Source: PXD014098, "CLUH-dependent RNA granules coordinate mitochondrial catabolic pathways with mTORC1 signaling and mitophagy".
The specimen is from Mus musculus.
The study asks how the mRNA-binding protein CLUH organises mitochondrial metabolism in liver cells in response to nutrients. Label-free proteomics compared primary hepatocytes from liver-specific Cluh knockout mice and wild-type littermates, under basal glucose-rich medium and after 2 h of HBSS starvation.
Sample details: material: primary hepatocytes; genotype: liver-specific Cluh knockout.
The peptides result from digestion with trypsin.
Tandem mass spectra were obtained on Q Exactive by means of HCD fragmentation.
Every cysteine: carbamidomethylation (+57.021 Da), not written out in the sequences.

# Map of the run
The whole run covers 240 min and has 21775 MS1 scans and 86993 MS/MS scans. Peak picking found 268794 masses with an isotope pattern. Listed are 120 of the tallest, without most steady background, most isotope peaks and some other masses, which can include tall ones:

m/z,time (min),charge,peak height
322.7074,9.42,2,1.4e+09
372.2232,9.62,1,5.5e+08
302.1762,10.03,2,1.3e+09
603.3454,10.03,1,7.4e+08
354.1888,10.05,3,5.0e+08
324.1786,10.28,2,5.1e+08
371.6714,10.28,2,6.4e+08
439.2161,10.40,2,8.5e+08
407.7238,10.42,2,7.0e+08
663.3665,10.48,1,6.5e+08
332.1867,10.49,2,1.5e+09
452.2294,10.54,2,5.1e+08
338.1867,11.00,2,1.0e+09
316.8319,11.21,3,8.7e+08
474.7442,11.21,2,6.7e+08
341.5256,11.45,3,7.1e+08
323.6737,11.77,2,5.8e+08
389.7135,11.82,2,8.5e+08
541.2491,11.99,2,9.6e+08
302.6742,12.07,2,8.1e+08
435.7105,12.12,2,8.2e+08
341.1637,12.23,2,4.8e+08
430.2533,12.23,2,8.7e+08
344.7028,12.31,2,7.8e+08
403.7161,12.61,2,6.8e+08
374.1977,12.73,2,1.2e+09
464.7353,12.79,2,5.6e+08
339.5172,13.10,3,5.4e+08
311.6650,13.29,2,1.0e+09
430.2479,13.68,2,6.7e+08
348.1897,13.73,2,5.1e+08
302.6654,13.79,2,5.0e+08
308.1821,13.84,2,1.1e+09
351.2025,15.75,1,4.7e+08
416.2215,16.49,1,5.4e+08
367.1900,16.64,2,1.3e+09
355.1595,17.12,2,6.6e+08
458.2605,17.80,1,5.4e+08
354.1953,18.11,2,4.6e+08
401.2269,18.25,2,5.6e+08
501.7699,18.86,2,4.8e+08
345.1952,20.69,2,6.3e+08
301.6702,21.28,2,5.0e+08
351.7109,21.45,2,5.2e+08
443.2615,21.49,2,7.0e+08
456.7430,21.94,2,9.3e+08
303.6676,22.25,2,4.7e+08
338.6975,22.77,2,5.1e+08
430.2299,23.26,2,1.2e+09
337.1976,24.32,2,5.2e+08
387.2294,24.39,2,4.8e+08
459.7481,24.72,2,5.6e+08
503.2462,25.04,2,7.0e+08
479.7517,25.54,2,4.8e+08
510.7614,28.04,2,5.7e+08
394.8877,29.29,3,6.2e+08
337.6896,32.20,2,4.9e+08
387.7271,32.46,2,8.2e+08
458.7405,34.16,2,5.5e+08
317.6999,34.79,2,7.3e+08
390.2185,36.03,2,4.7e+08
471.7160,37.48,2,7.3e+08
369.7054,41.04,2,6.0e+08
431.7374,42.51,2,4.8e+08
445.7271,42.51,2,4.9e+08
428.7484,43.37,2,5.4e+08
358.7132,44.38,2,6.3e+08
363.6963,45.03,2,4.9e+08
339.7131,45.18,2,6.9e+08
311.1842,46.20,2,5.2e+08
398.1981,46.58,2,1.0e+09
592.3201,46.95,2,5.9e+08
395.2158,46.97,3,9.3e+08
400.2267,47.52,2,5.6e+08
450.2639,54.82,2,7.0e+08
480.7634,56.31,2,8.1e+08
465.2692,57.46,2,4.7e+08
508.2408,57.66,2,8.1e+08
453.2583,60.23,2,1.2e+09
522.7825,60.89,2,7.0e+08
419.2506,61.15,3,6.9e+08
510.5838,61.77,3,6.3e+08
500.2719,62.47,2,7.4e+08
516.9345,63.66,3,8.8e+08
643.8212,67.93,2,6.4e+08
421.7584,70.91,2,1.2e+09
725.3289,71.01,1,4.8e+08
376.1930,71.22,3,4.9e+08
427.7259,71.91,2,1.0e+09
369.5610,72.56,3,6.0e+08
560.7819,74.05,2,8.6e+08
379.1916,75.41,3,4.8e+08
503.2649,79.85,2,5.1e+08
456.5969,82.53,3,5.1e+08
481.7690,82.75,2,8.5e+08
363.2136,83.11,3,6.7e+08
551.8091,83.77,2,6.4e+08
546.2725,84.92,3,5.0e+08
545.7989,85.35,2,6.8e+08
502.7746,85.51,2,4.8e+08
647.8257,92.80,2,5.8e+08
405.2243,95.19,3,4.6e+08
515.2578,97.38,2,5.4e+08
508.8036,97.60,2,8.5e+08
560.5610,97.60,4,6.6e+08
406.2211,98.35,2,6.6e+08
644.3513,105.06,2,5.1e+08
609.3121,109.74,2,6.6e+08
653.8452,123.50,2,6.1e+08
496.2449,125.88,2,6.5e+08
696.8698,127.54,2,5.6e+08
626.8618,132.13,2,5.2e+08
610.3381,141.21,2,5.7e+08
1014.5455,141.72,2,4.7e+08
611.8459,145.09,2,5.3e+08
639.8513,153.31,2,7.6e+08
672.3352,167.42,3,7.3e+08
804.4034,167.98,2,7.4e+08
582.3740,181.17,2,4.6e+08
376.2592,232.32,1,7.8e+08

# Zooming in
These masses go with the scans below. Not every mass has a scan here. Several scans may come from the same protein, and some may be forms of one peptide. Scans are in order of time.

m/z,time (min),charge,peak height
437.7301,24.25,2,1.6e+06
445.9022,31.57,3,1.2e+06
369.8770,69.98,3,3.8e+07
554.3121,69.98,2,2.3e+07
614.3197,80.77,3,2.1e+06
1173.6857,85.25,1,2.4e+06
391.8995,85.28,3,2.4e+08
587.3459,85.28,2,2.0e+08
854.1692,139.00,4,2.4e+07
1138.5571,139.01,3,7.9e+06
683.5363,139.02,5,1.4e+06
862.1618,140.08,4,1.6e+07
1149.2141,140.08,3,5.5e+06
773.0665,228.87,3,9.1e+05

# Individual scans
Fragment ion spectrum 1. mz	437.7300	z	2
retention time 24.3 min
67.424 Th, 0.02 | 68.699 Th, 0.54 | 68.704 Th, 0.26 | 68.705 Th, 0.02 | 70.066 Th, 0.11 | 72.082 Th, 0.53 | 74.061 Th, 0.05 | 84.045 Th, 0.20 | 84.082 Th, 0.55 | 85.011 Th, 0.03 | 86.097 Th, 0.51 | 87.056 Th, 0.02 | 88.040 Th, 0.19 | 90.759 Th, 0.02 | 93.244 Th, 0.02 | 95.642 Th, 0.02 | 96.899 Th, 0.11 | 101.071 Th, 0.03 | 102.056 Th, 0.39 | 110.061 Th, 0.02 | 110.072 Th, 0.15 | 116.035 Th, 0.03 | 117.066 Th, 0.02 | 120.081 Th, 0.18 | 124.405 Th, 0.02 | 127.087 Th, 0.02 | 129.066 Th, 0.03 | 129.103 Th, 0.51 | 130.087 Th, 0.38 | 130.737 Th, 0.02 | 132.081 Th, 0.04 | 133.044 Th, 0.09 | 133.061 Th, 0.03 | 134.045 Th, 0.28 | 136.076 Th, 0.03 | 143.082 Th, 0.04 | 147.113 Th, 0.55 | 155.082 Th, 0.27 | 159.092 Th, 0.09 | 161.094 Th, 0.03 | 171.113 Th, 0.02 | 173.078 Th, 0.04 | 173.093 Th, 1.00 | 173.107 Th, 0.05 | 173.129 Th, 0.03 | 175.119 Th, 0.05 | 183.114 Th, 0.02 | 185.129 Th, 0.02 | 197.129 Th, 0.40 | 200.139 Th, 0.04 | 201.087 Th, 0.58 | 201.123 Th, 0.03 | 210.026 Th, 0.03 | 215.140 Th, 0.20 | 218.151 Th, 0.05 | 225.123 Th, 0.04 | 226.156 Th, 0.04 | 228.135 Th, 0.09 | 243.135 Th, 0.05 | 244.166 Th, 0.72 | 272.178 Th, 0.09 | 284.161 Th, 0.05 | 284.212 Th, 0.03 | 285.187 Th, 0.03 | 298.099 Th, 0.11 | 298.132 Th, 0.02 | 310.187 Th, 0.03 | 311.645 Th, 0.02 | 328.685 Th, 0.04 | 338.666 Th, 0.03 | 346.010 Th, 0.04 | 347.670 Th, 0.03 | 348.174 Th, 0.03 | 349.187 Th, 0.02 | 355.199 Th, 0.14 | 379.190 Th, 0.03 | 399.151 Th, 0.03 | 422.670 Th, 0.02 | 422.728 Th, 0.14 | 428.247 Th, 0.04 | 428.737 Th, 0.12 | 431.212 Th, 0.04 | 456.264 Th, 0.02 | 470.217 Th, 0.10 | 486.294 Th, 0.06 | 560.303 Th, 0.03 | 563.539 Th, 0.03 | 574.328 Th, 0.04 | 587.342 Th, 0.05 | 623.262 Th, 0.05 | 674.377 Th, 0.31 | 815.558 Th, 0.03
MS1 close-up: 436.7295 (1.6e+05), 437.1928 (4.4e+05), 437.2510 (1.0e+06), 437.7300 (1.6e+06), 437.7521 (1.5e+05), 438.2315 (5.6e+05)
Ions assigned: y1 (147.113), y2 (244.166), y4 (486.294), y5 (587.342), y6 (674.377), b2 (201.087), y1-H2O (129.103), y1-NH3 (130.087), y2-H2O (226.156), y3-H2O (355.199), y6-H2O 2+ (328.685), a2 (173.093), int(ESTL) (431.212), Imm-P (70.066), Imm-T (74.061), Imm-E-H2O (84.045), Imm-K-NH3 (84.082), Imm-L/I (86.097), Imm-E (102.056)
Top candidate: AESTLEPK (0.95)
Source protein: Protein transport protein Sec16A (Sec16a, E9QAT4)

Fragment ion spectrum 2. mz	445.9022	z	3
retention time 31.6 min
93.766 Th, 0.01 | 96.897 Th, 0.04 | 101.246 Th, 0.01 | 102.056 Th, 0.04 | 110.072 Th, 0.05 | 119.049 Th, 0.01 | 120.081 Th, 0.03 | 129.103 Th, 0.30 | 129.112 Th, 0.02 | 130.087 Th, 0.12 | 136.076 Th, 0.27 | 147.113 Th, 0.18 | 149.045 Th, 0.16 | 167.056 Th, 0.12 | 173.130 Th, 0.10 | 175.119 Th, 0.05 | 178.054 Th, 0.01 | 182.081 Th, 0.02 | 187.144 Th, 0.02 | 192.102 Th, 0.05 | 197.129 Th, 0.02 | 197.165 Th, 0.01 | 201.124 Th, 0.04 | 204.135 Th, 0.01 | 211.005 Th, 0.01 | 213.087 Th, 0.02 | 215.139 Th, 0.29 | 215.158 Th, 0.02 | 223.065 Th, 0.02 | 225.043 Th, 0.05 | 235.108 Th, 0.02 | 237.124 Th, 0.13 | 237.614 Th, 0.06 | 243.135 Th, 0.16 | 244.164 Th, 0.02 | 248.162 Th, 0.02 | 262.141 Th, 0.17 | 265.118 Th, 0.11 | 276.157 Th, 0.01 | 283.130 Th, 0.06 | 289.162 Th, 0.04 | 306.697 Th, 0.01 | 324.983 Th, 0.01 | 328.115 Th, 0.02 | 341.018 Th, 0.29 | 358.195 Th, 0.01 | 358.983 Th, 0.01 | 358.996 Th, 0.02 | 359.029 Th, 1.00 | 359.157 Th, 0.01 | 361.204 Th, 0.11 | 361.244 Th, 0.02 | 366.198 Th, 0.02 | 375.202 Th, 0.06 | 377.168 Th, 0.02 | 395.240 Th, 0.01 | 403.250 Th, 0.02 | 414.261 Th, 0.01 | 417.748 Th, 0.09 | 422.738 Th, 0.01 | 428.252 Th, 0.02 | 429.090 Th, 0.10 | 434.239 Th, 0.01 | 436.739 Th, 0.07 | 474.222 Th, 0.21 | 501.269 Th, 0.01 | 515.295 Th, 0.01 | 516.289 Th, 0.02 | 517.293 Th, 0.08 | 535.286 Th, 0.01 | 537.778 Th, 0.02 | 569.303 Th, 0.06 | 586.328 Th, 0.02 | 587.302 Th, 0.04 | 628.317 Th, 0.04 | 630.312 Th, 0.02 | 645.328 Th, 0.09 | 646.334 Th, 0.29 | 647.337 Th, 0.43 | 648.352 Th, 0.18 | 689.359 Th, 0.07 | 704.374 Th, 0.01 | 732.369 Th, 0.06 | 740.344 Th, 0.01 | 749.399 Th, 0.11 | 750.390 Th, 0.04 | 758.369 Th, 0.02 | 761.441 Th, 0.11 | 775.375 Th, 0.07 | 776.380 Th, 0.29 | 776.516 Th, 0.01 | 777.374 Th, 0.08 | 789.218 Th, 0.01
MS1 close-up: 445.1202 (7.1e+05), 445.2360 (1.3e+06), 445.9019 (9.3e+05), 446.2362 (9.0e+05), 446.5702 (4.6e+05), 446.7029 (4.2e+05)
Ions assigned: y1 (147.113), y2 (262.141), y3 (377.168), y4 (474.222), y4 2+ (237.614), y5 (587.302), b4 (515.295), b5 (586.328), b6 (749.399), b6 2+ (375.202), b9 2+ (537.778), y1-H2O (129.103), y1-NH3 (130.087), y3-H2O (359.157), b5-NH3 (569.303), b6-NH3 (732.369), b6-H2O 2+ (366.198), b7-H2O 2+ (422.738), int(PDD) (328.115), Imm-E (102.056), Imm-Y (136.076)
Top candidate: KRTEAYLPDDK (0.99)
Source protein: Protein transport protein Sec16A (Sec16a, E9QAT4)

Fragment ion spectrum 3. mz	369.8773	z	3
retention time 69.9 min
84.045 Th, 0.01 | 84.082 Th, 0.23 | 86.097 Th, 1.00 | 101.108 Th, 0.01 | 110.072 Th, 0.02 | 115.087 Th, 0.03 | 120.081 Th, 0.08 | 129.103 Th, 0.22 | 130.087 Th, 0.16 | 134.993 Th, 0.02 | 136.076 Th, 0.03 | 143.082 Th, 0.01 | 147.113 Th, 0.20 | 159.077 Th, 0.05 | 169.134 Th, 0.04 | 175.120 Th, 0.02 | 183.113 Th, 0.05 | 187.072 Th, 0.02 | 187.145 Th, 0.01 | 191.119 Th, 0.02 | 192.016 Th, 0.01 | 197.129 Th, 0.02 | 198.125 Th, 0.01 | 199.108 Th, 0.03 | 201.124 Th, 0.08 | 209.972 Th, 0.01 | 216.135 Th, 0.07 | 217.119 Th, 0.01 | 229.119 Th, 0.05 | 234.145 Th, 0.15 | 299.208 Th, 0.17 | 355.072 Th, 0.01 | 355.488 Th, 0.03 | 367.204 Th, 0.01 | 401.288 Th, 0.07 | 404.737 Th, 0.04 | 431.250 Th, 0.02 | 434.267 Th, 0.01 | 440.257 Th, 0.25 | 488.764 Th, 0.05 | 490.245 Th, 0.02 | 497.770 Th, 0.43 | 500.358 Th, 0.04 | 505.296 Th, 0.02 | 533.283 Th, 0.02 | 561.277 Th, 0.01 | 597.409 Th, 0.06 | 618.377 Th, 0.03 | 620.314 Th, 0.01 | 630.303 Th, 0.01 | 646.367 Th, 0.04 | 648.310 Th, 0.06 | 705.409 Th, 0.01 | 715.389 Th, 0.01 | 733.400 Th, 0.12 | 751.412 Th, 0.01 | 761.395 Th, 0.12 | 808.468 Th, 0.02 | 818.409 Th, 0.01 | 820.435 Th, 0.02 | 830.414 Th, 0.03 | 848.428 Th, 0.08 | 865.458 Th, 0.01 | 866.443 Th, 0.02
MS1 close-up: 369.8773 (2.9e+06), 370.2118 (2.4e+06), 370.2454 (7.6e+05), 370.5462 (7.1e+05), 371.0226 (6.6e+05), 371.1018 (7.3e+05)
Ions assigned: y1 (147.113), y2 (234.145), y5 (505.296), y7 (808.468), y7 2+ (404.737), y8 2+ (440.257), y9 2+ (497.770), b2 (229.119), b7 (761.395), y1-H2O (129.103), y1-NH3 (130.087), y2-H2O (216.135), y2-NH3 (217.119), y8-H2O 2+ (431.250), y9-H2O 2+ (488.764), a2 (201.124), a7 (733.400), int(AS) (159.077), int(DA) (187.072), int(DAFR) (490.245), Imm-K-NH3 (84.082), Imm-L/I (86.097), Imm-K (101.108), Imm-F (120.081)
Top candidate: IDAFRASLSK (0.99)
Source protein: Phosphoglycerate kinase 1 (Pgk1, P09411)

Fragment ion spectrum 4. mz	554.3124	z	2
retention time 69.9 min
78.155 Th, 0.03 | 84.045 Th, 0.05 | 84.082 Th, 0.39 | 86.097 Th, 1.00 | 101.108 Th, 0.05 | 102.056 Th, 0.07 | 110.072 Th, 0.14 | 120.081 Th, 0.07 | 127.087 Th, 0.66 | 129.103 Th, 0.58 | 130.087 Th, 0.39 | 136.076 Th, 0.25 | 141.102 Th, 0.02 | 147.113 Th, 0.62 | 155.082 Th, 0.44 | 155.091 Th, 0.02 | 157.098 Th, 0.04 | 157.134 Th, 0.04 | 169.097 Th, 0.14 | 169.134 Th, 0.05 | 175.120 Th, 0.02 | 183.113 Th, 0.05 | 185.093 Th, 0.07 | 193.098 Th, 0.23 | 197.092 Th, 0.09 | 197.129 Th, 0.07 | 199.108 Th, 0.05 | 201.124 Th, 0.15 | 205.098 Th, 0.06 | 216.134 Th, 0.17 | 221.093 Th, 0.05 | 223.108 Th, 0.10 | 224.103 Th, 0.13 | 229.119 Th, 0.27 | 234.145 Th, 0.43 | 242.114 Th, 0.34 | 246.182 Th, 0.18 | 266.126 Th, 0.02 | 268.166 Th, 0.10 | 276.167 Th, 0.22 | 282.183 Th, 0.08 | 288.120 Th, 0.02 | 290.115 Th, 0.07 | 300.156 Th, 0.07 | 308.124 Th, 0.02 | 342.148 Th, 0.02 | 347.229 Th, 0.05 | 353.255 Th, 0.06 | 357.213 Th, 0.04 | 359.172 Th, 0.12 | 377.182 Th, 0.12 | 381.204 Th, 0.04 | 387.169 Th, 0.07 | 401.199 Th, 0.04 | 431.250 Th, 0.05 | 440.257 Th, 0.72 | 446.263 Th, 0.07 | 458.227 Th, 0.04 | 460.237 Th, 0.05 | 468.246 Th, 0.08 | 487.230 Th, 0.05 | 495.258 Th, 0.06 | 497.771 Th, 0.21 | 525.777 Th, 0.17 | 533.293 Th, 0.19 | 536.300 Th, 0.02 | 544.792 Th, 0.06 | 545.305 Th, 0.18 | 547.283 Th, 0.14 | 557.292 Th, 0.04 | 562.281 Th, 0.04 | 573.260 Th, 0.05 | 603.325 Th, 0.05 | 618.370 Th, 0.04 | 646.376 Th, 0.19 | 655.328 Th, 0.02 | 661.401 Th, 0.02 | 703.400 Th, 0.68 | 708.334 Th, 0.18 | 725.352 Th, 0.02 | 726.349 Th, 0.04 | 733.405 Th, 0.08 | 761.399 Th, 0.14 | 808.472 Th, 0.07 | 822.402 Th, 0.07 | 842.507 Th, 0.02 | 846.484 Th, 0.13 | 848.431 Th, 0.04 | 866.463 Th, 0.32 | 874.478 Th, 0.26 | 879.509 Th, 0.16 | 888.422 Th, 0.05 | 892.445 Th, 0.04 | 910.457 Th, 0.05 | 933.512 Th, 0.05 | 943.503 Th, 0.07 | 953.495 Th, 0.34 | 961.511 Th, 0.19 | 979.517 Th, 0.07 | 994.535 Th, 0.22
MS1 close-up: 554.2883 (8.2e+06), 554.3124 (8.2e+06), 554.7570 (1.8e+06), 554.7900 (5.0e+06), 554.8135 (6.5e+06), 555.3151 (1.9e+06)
Same neutral mass as scan 3, in a different charge state and at about the same time. The peaks in common include that scan's b2, b7, y1, y2, y7, y8 2+ and y9 2+.
Ions assigned: y1 (147.113), y2 (234.145), y3 (347.229), y6 (661.401), y7 (808.472), y8 (879.509), y8 2+ (440.257), y9 (994.535), y9 2+ (497.771), b2 (229.119), b3 (300.156), b5 (603.325), b7 (761.399), b7 2+ (381.204), b8 (874.478), b9 (961.511), y1-H2O (129.103), y1-NH3 (130.087), y2-H2O (216.134), y8-H2O 2+ (431.250), b9-H2O (943.503), a2 (201.124), a7 (733.405), a8 (846.484), a9 (933.512), precursor-H2O 2+ (545.305), Imm-K-NH3 (84.082), Imm-L/I (86.097), Imm-K (101.108), Imm-F (120.081)
Top candidate: IDAFRASLSK (0.99)
Source protein: Phosphoglycerate kinase 1 (Pgk1, P09411)
Further peaks fit a co-eluting peptide: GPSYGLSAEVK (2+, m/z 554.29): b2 (155.082), b3 (242.114), y2 (246.182), y4 (446.263), y5 (533.293), y6 (646.376), y7 (703.400), y8 (866.463), y9 (953.495)

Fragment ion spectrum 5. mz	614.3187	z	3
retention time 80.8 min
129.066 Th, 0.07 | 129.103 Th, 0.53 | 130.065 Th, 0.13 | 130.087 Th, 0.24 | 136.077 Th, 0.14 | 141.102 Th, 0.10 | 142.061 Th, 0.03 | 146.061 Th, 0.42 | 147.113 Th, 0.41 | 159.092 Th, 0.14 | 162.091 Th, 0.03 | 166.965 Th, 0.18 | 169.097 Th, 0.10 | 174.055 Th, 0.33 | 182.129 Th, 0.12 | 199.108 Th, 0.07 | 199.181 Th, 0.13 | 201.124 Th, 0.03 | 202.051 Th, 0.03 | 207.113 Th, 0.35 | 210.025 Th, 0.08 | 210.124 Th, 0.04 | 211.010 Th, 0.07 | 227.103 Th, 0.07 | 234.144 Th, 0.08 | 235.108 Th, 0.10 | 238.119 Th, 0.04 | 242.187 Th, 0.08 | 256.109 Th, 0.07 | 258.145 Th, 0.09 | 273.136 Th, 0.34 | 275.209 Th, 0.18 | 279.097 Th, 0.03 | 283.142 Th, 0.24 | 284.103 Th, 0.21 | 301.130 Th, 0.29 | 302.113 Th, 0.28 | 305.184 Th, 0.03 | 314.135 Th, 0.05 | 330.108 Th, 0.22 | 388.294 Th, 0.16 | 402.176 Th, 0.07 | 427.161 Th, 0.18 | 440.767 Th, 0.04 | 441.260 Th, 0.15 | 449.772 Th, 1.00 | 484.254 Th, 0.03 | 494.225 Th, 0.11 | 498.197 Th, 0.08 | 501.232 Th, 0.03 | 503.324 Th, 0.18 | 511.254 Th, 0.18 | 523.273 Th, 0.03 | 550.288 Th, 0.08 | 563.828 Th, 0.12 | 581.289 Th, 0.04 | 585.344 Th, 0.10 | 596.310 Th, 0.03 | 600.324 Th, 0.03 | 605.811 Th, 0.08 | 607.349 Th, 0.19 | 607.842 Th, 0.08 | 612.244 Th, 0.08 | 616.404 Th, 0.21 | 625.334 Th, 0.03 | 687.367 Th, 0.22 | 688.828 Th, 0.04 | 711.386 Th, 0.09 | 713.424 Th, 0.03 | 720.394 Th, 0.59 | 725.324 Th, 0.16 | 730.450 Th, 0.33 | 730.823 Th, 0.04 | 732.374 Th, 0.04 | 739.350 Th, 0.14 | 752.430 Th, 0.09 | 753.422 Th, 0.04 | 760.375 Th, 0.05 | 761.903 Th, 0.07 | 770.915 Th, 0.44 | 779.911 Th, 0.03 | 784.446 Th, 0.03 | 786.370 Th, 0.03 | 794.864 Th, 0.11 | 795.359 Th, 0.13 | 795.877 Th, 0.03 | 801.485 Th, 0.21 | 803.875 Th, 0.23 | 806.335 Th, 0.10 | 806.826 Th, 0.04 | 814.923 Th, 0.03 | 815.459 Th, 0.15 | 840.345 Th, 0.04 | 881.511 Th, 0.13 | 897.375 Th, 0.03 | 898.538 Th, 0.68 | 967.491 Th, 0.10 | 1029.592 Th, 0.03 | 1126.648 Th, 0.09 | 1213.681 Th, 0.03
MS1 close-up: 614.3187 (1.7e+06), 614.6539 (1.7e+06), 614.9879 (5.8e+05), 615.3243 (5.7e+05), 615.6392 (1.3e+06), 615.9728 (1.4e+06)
Ions assigned: y1 (147.113), y2 (234.144), y3 (305.184), y7 (687.367), y8 (815.459), y10 (1029.592), y11 (1126.648), y11 2+ (563.828), y12 (1213.681), y12 2+ (607.349), y14 2+ (720.394), y15 2+ (770.915), b2 (301.130), b3 (402.176), y1-H2O (129.103), y1-NH3 (130.087), y14-H2O 2+ (711.386), y15-H2O 2+ (761.903), b2-NH3 (284.103), b14-NH3 2+ (760.375), a2 (273.136), int(PES) (314.135), Imm-W (159.092)
Top candidate: NWTPESPTIKPSPTASK (0.99)
Source protein: Thioredoxin-dependent peroxide reductase, mitochondrial (Prdx3, P20108)

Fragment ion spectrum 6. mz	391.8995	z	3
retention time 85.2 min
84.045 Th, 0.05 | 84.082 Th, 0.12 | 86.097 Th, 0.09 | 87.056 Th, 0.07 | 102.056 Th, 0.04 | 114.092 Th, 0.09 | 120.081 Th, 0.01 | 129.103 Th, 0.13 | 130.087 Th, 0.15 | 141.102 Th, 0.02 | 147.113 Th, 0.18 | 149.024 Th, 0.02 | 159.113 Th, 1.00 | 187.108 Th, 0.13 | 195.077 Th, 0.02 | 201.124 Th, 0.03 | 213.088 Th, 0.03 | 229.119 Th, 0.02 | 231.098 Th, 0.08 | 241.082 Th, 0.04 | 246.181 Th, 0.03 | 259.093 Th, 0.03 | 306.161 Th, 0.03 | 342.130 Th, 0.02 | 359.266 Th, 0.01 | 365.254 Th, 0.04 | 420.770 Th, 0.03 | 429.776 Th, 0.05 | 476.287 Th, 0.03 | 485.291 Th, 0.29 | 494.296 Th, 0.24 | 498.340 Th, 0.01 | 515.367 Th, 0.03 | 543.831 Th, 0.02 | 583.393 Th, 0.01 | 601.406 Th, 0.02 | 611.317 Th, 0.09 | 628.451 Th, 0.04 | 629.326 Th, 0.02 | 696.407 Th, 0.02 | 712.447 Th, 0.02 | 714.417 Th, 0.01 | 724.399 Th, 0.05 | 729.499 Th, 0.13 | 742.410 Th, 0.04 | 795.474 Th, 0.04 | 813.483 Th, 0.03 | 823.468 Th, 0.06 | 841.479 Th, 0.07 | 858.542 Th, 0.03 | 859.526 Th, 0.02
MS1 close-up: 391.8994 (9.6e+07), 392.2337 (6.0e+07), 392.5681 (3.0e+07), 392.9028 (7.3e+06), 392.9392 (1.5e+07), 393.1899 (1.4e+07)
Ions assigned: y1 (147.113), y2 (246.181), y3 (359.266), y4 (515.367), y5 (628.451), y6 (729.499), y6 2+ (365.254), y7 (858.542), y7 2+ (429.776), y8 2+ (494.296), y9 2+ (543.831), b2 (187.108), y1-H2O (129.103), y1-NH3 (130.087), y4-NH3 (498.340), y7-H2O 2+ (420.770), y8-H2O 2+ (485.291), a2 (159.113), int(VE-CO) (201.124), int(ET-H2O) (213.088), int(VE) (229.119), int(ET) (231.098), int(EE-H2O) (241.082), int(EE) (259.093), Imm-E-H2O (84.045), Imm-K-NH3 (84.082), Imm-L/I (86.097), Imm-E (102.056)
Top candidate: SVEETLRLVK (0.99)
Source protein: Thioredoxin-dependent peroxide reductase, mitochondrial (Prdx3, P20108)

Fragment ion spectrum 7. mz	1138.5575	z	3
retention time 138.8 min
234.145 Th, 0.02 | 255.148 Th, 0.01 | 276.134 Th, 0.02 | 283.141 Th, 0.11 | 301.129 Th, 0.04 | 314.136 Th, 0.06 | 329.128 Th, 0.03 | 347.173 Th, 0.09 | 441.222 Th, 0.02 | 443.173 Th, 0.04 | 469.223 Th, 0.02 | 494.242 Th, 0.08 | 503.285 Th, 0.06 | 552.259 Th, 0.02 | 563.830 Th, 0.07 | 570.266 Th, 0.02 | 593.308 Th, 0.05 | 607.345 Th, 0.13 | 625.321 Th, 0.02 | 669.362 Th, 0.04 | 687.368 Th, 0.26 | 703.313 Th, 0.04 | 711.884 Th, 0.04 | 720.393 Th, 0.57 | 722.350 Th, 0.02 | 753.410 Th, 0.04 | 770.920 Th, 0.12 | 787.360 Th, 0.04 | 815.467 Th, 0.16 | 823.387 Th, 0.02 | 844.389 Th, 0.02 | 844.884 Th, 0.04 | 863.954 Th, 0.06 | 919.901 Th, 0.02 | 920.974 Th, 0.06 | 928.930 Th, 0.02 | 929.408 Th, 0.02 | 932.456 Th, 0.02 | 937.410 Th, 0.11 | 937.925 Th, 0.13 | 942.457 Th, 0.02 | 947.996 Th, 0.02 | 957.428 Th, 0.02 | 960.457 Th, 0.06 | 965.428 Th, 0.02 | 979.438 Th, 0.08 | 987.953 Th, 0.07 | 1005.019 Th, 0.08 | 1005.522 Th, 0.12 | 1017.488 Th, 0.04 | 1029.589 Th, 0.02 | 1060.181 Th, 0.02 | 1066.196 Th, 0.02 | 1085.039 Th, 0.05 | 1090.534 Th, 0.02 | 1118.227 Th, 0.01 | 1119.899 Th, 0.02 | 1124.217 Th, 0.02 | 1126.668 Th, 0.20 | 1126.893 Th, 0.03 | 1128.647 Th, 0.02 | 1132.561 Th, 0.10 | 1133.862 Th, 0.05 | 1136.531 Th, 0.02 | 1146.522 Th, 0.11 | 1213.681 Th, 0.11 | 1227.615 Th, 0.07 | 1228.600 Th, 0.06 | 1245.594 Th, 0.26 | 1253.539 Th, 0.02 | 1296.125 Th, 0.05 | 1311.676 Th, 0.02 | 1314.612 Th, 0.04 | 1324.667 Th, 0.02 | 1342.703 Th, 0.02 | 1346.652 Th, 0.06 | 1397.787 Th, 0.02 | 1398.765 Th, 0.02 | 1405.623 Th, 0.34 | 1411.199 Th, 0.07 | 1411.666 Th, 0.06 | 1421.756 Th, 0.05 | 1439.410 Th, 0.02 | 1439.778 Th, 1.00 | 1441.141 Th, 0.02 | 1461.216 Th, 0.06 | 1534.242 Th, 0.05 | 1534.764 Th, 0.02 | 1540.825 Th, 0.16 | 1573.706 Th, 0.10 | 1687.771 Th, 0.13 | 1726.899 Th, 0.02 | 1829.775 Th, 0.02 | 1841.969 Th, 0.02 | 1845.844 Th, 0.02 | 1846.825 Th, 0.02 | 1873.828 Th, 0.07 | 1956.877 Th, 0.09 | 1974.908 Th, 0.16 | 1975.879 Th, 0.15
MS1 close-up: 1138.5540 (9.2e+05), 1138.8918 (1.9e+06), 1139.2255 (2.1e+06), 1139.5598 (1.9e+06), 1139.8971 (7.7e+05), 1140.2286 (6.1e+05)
Against scan 5, the neutral mass is about 1572.72 Da heavier. The peaks in common include that scan's y8, y10, y11, y11 2+, y12, y12 2+, y14 2+ and y15 2+. Shifted by that mass: scan 5's b2 to 1873.828 (b16 here), b3 to 1974.908 (b17 here).
Ions assigned: y2 (234.145), y5 (503.285), y7 (687.368), y8 (815.467), y10 (1029.589), y11 (1126.668), y11 2+ (563.830), y12 (1213.681), y12 2+ (607.345), y13 (1342.703), y14 (1439.778), y14 2+ (720.393), y15 (1540.825), y15 2+ (770.920), y16 (1726.899), y16 2+ (863.954), y17 2+ (920.974), y19 2+ (1005.019), y20 2+ (1085.039), y23 2+ (1227.615), y24 2+ (1296.125), y25 2+ (1346.652), y26 2+ (1411.199), y28 2+ (1534.242), b3 (347.173), b4 (494.242), b5 (593.308), b6 (722.350), b7 (823.387), b8 (960.457), b9 (1017.488), b10 (1146.522), b11 (1245.594), b12 (1405.623), b12 2+ (703.313), b14 (1573.706), b14 2+ (787.360), b15 (1687.771), b15 2+ (844.389), b16 (1873.828), b16 2+ (937.410), b17 (1974.908), b17 2+ (987.953), y7-H2O (669.362), y14-H2O (1421.756), y14-NH3 2+ (711.884), y18-NH3 2+ (947.996), b8-H2O (942.457), b17-H2O (1956.877), b17-NH3 2+ (979.438), a16 (1845.844), precursor-H2O 3+ (1132.561), int(FQ) (276.134), int(PAN) (283.141), int(NW) (301.129), int(PES) (314.136), int(CPA) (329.128), int(CPAN) (443.173), int(PANW) (469.223), int(PANWT) (570.266), int(PESPTI) (625.321), y19 2+ isotope (1005.522)
Top candidate: AFQFVETHGEVCPANWTPESPTIKPSPTASK (0.99)
Source protein: Thioredoxin-dependent peroxide reductase, mitochondrial (Prdx3, P20108)

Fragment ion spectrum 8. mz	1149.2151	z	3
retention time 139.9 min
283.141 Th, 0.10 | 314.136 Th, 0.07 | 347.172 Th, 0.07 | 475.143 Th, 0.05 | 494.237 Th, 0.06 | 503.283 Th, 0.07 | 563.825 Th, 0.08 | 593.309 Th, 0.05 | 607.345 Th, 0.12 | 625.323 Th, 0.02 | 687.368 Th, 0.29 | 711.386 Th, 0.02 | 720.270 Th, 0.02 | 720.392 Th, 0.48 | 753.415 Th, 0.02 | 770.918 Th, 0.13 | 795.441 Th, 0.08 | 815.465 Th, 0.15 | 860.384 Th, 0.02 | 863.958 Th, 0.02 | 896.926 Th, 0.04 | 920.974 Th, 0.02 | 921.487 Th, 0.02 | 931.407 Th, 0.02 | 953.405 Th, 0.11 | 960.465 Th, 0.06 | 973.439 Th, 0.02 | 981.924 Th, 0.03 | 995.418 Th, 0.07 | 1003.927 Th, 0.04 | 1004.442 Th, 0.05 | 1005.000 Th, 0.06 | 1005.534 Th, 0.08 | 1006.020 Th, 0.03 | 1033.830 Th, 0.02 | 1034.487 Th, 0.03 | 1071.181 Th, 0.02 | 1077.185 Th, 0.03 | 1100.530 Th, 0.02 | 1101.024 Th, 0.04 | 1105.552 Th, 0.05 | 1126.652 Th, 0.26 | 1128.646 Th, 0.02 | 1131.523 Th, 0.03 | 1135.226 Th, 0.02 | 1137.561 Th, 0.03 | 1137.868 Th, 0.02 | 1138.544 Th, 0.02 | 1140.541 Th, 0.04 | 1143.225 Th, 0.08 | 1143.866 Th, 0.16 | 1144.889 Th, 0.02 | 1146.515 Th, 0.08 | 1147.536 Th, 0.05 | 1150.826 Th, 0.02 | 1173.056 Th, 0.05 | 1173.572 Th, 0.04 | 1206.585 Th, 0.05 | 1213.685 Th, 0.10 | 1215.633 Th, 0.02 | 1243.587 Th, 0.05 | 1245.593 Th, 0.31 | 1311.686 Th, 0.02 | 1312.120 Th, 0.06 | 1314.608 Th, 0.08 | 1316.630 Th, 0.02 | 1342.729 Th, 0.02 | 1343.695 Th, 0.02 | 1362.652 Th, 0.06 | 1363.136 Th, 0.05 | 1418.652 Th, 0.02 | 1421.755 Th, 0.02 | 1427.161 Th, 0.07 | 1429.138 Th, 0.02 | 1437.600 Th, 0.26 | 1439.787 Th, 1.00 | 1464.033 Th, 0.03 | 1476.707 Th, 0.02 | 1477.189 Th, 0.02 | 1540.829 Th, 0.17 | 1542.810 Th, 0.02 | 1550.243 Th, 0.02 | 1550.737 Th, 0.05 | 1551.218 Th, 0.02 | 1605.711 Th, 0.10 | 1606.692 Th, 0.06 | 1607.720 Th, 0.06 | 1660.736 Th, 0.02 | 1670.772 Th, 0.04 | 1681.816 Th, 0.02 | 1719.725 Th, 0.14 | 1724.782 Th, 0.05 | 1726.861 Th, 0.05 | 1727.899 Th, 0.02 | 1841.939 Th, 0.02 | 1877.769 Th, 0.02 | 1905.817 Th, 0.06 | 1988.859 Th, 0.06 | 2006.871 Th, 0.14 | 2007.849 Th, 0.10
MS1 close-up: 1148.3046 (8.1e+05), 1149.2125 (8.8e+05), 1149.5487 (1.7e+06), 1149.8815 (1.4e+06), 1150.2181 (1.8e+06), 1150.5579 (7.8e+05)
Ions assigned: none made
Top candidate: no confident match

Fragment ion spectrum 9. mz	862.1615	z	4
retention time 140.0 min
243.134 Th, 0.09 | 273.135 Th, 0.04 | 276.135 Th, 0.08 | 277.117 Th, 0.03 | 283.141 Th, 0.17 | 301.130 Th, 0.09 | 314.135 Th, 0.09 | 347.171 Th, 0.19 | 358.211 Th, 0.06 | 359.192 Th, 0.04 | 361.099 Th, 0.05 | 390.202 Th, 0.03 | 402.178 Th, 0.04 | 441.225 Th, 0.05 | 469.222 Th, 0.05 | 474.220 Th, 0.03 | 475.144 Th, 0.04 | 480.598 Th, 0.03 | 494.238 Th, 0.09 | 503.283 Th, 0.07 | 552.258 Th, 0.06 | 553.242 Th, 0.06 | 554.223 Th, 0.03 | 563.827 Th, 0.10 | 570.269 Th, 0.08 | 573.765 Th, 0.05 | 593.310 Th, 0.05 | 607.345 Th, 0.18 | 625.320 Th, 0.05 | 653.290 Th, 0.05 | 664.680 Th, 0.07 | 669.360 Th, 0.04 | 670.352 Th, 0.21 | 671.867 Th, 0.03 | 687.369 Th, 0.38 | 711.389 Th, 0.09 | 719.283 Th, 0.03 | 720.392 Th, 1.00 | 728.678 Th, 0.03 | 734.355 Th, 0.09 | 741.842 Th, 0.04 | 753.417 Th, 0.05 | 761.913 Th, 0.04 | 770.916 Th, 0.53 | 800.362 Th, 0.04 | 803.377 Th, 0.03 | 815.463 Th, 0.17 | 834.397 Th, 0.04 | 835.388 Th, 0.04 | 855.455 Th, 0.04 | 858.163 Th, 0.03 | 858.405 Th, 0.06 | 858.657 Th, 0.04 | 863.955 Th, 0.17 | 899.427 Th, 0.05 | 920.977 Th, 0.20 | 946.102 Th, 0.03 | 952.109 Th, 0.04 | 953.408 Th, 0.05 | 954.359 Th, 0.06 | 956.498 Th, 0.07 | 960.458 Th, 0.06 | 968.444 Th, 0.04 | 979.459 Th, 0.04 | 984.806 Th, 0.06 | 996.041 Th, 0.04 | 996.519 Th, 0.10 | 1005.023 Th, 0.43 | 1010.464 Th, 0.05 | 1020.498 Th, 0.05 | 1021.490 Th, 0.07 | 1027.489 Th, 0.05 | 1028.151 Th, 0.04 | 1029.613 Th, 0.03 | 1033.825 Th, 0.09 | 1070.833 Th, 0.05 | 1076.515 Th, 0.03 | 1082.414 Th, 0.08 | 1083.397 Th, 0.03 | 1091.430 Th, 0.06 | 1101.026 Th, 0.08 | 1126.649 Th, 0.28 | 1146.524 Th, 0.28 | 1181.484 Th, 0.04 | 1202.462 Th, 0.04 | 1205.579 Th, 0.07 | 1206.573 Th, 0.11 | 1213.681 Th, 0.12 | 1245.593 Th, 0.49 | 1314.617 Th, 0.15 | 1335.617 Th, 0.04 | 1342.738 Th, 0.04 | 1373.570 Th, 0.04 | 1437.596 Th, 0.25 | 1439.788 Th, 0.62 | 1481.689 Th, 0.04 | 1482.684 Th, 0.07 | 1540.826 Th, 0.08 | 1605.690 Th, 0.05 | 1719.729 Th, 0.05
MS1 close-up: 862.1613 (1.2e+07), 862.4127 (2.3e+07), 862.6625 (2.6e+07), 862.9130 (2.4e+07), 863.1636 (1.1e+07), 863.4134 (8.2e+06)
Ions assigned: none made
Top candidate: no reliable match

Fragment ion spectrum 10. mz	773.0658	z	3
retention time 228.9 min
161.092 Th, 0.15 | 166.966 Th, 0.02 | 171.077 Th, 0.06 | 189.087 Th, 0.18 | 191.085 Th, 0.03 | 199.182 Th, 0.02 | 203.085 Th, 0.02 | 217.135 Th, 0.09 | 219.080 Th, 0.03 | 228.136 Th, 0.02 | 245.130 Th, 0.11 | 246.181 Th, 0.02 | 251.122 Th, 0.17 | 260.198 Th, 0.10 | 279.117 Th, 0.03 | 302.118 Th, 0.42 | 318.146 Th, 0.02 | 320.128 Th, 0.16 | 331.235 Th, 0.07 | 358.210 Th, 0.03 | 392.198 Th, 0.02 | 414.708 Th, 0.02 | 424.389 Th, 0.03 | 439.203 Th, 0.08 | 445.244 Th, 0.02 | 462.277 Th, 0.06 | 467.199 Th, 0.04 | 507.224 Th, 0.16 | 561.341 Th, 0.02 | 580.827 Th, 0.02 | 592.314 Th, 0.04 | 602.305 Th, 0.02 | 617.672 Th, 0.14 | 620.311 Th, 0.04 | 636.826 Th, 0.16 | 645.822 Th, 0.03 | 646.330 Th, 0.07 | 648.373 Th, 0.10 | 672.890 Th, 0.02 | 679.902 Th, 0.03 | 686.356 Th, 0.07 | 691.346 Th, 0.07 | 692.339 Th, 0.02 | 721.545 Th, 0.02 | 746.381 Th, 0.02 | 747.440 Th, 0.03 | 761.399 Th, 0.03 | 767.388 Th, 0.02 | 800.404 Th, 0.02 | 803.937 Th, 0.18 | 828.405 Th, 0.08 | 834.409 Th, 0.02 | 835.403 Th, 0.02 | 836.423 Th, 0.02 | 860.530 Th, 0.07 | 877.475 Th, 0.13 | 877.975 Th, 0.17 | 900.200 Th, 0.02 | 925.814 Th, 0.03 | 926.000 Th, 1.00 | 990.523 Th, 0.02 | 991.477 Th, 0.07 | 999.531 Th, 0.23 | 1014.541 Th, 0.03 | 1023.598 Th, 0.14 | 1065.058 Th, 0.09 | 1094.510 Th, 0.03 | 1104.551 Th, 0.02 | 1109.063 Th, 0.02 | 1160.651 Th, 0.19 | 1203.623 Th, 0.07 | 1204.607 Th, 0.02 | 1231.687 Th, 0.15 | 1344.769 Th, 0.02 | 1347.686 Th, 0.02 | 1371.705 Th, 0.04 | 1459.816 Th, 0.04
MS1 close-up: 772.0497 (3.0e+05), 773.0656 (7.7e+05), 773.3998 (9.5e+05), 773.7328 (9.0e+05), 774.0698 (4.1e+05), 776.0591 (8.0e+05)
Ions assigned: y2 (260.198), y3 (331.235), y4 (462.277), y5 (561.341), y6 (648.373), y7 (747.440), y8 (860.530), y9 (1023.598), y10 (1160.651), y10 2+ (580.827), y11 (1231.687), y12 (1344.769), y12 2+ (672.890), y13 (1459.816), y14 2+ (803.937), y15 2+ (877.475), y16 2+ (926.000), y17 2+ (999.531), y18 2+ (1065.058), b2 (189.087), b3 (320.128), b4 (467.199), b14 2+ (835.403), y4-NH3 (445.244), y17-H2O 2+ (990.523), b2-H2O (171.077), b3-H2O (302.118), a2 (161.092), a4 (439.203), precursor-NH3 3+ (767.388), int(SM-CO) (191.085), int(MA) (203.085), int(FP-CO) (217.135), int(SM) (219.080), int(FP) (245.130), int(MF-CO) (251.122), int(MF) (279.117), int(SVM) (318.146), int(FPF) (392.198), int(PFFD) (507.224), int(PFFDI) (620.311), int(PFFDIA) (691.346), y15 2+ isotope (877.975)
Top candidate: TSMFPFFDIAHYLVSVMALK (0.99)
Source protein: Trimeric intracellular cation channel type B (Tmem38b, Q9DAV9)

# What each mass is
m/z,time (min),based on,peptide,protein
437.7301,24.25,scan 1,AESTLEPK,Sec16a
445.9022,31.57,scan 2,KRTEAYLPDDK,Sec16a
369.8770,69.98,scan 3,IDAFRASLSK,Pgk1
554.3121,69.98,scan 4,IDAFRASLSK,Pgk1
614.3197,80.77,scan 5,NWTPESPTIKPSPTASK,Prdx3
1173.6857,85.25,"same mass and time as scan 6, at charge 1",SVEETLRLVK,Prdx3
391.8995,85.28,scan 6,SVEETLRLVK,Prdx3
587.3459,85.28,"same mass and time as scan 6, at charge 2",SVEETLRLVK,Prdx3
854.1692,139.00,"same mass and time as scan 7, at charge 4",AFQFVETHGEVCPANWTPESPTIKPSPTASK,Prdx3
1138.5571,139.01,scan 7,AFQFVETHGEVCPANWTPESPTIKPSPTASK,Prdx3
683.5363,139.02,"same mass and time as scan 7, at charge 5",AFQFVETHGEVCPANWTPESPTIKPSPTASK,Prdx3
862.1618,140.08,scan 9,unassigned,-
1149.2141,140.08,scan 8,unassigned,-
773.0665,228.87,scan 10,TSMFPFFDIAHYLVSVMALK,Tmem38b

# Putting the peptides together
- Scans 1 and 2: 2 peptides of Protein transport protein Sec16A (Sec16a, E9QAT4). These scans cover residues 2137-2147 and 2277-2284 of its 2357 residues.
- Scans 5, 6 and 7: 3 peptides of Thioredoxin-dependent peroxide reductase, mitochondrial (Prdx3, P20108). These scans cover residues 209-249 of its 257 residues.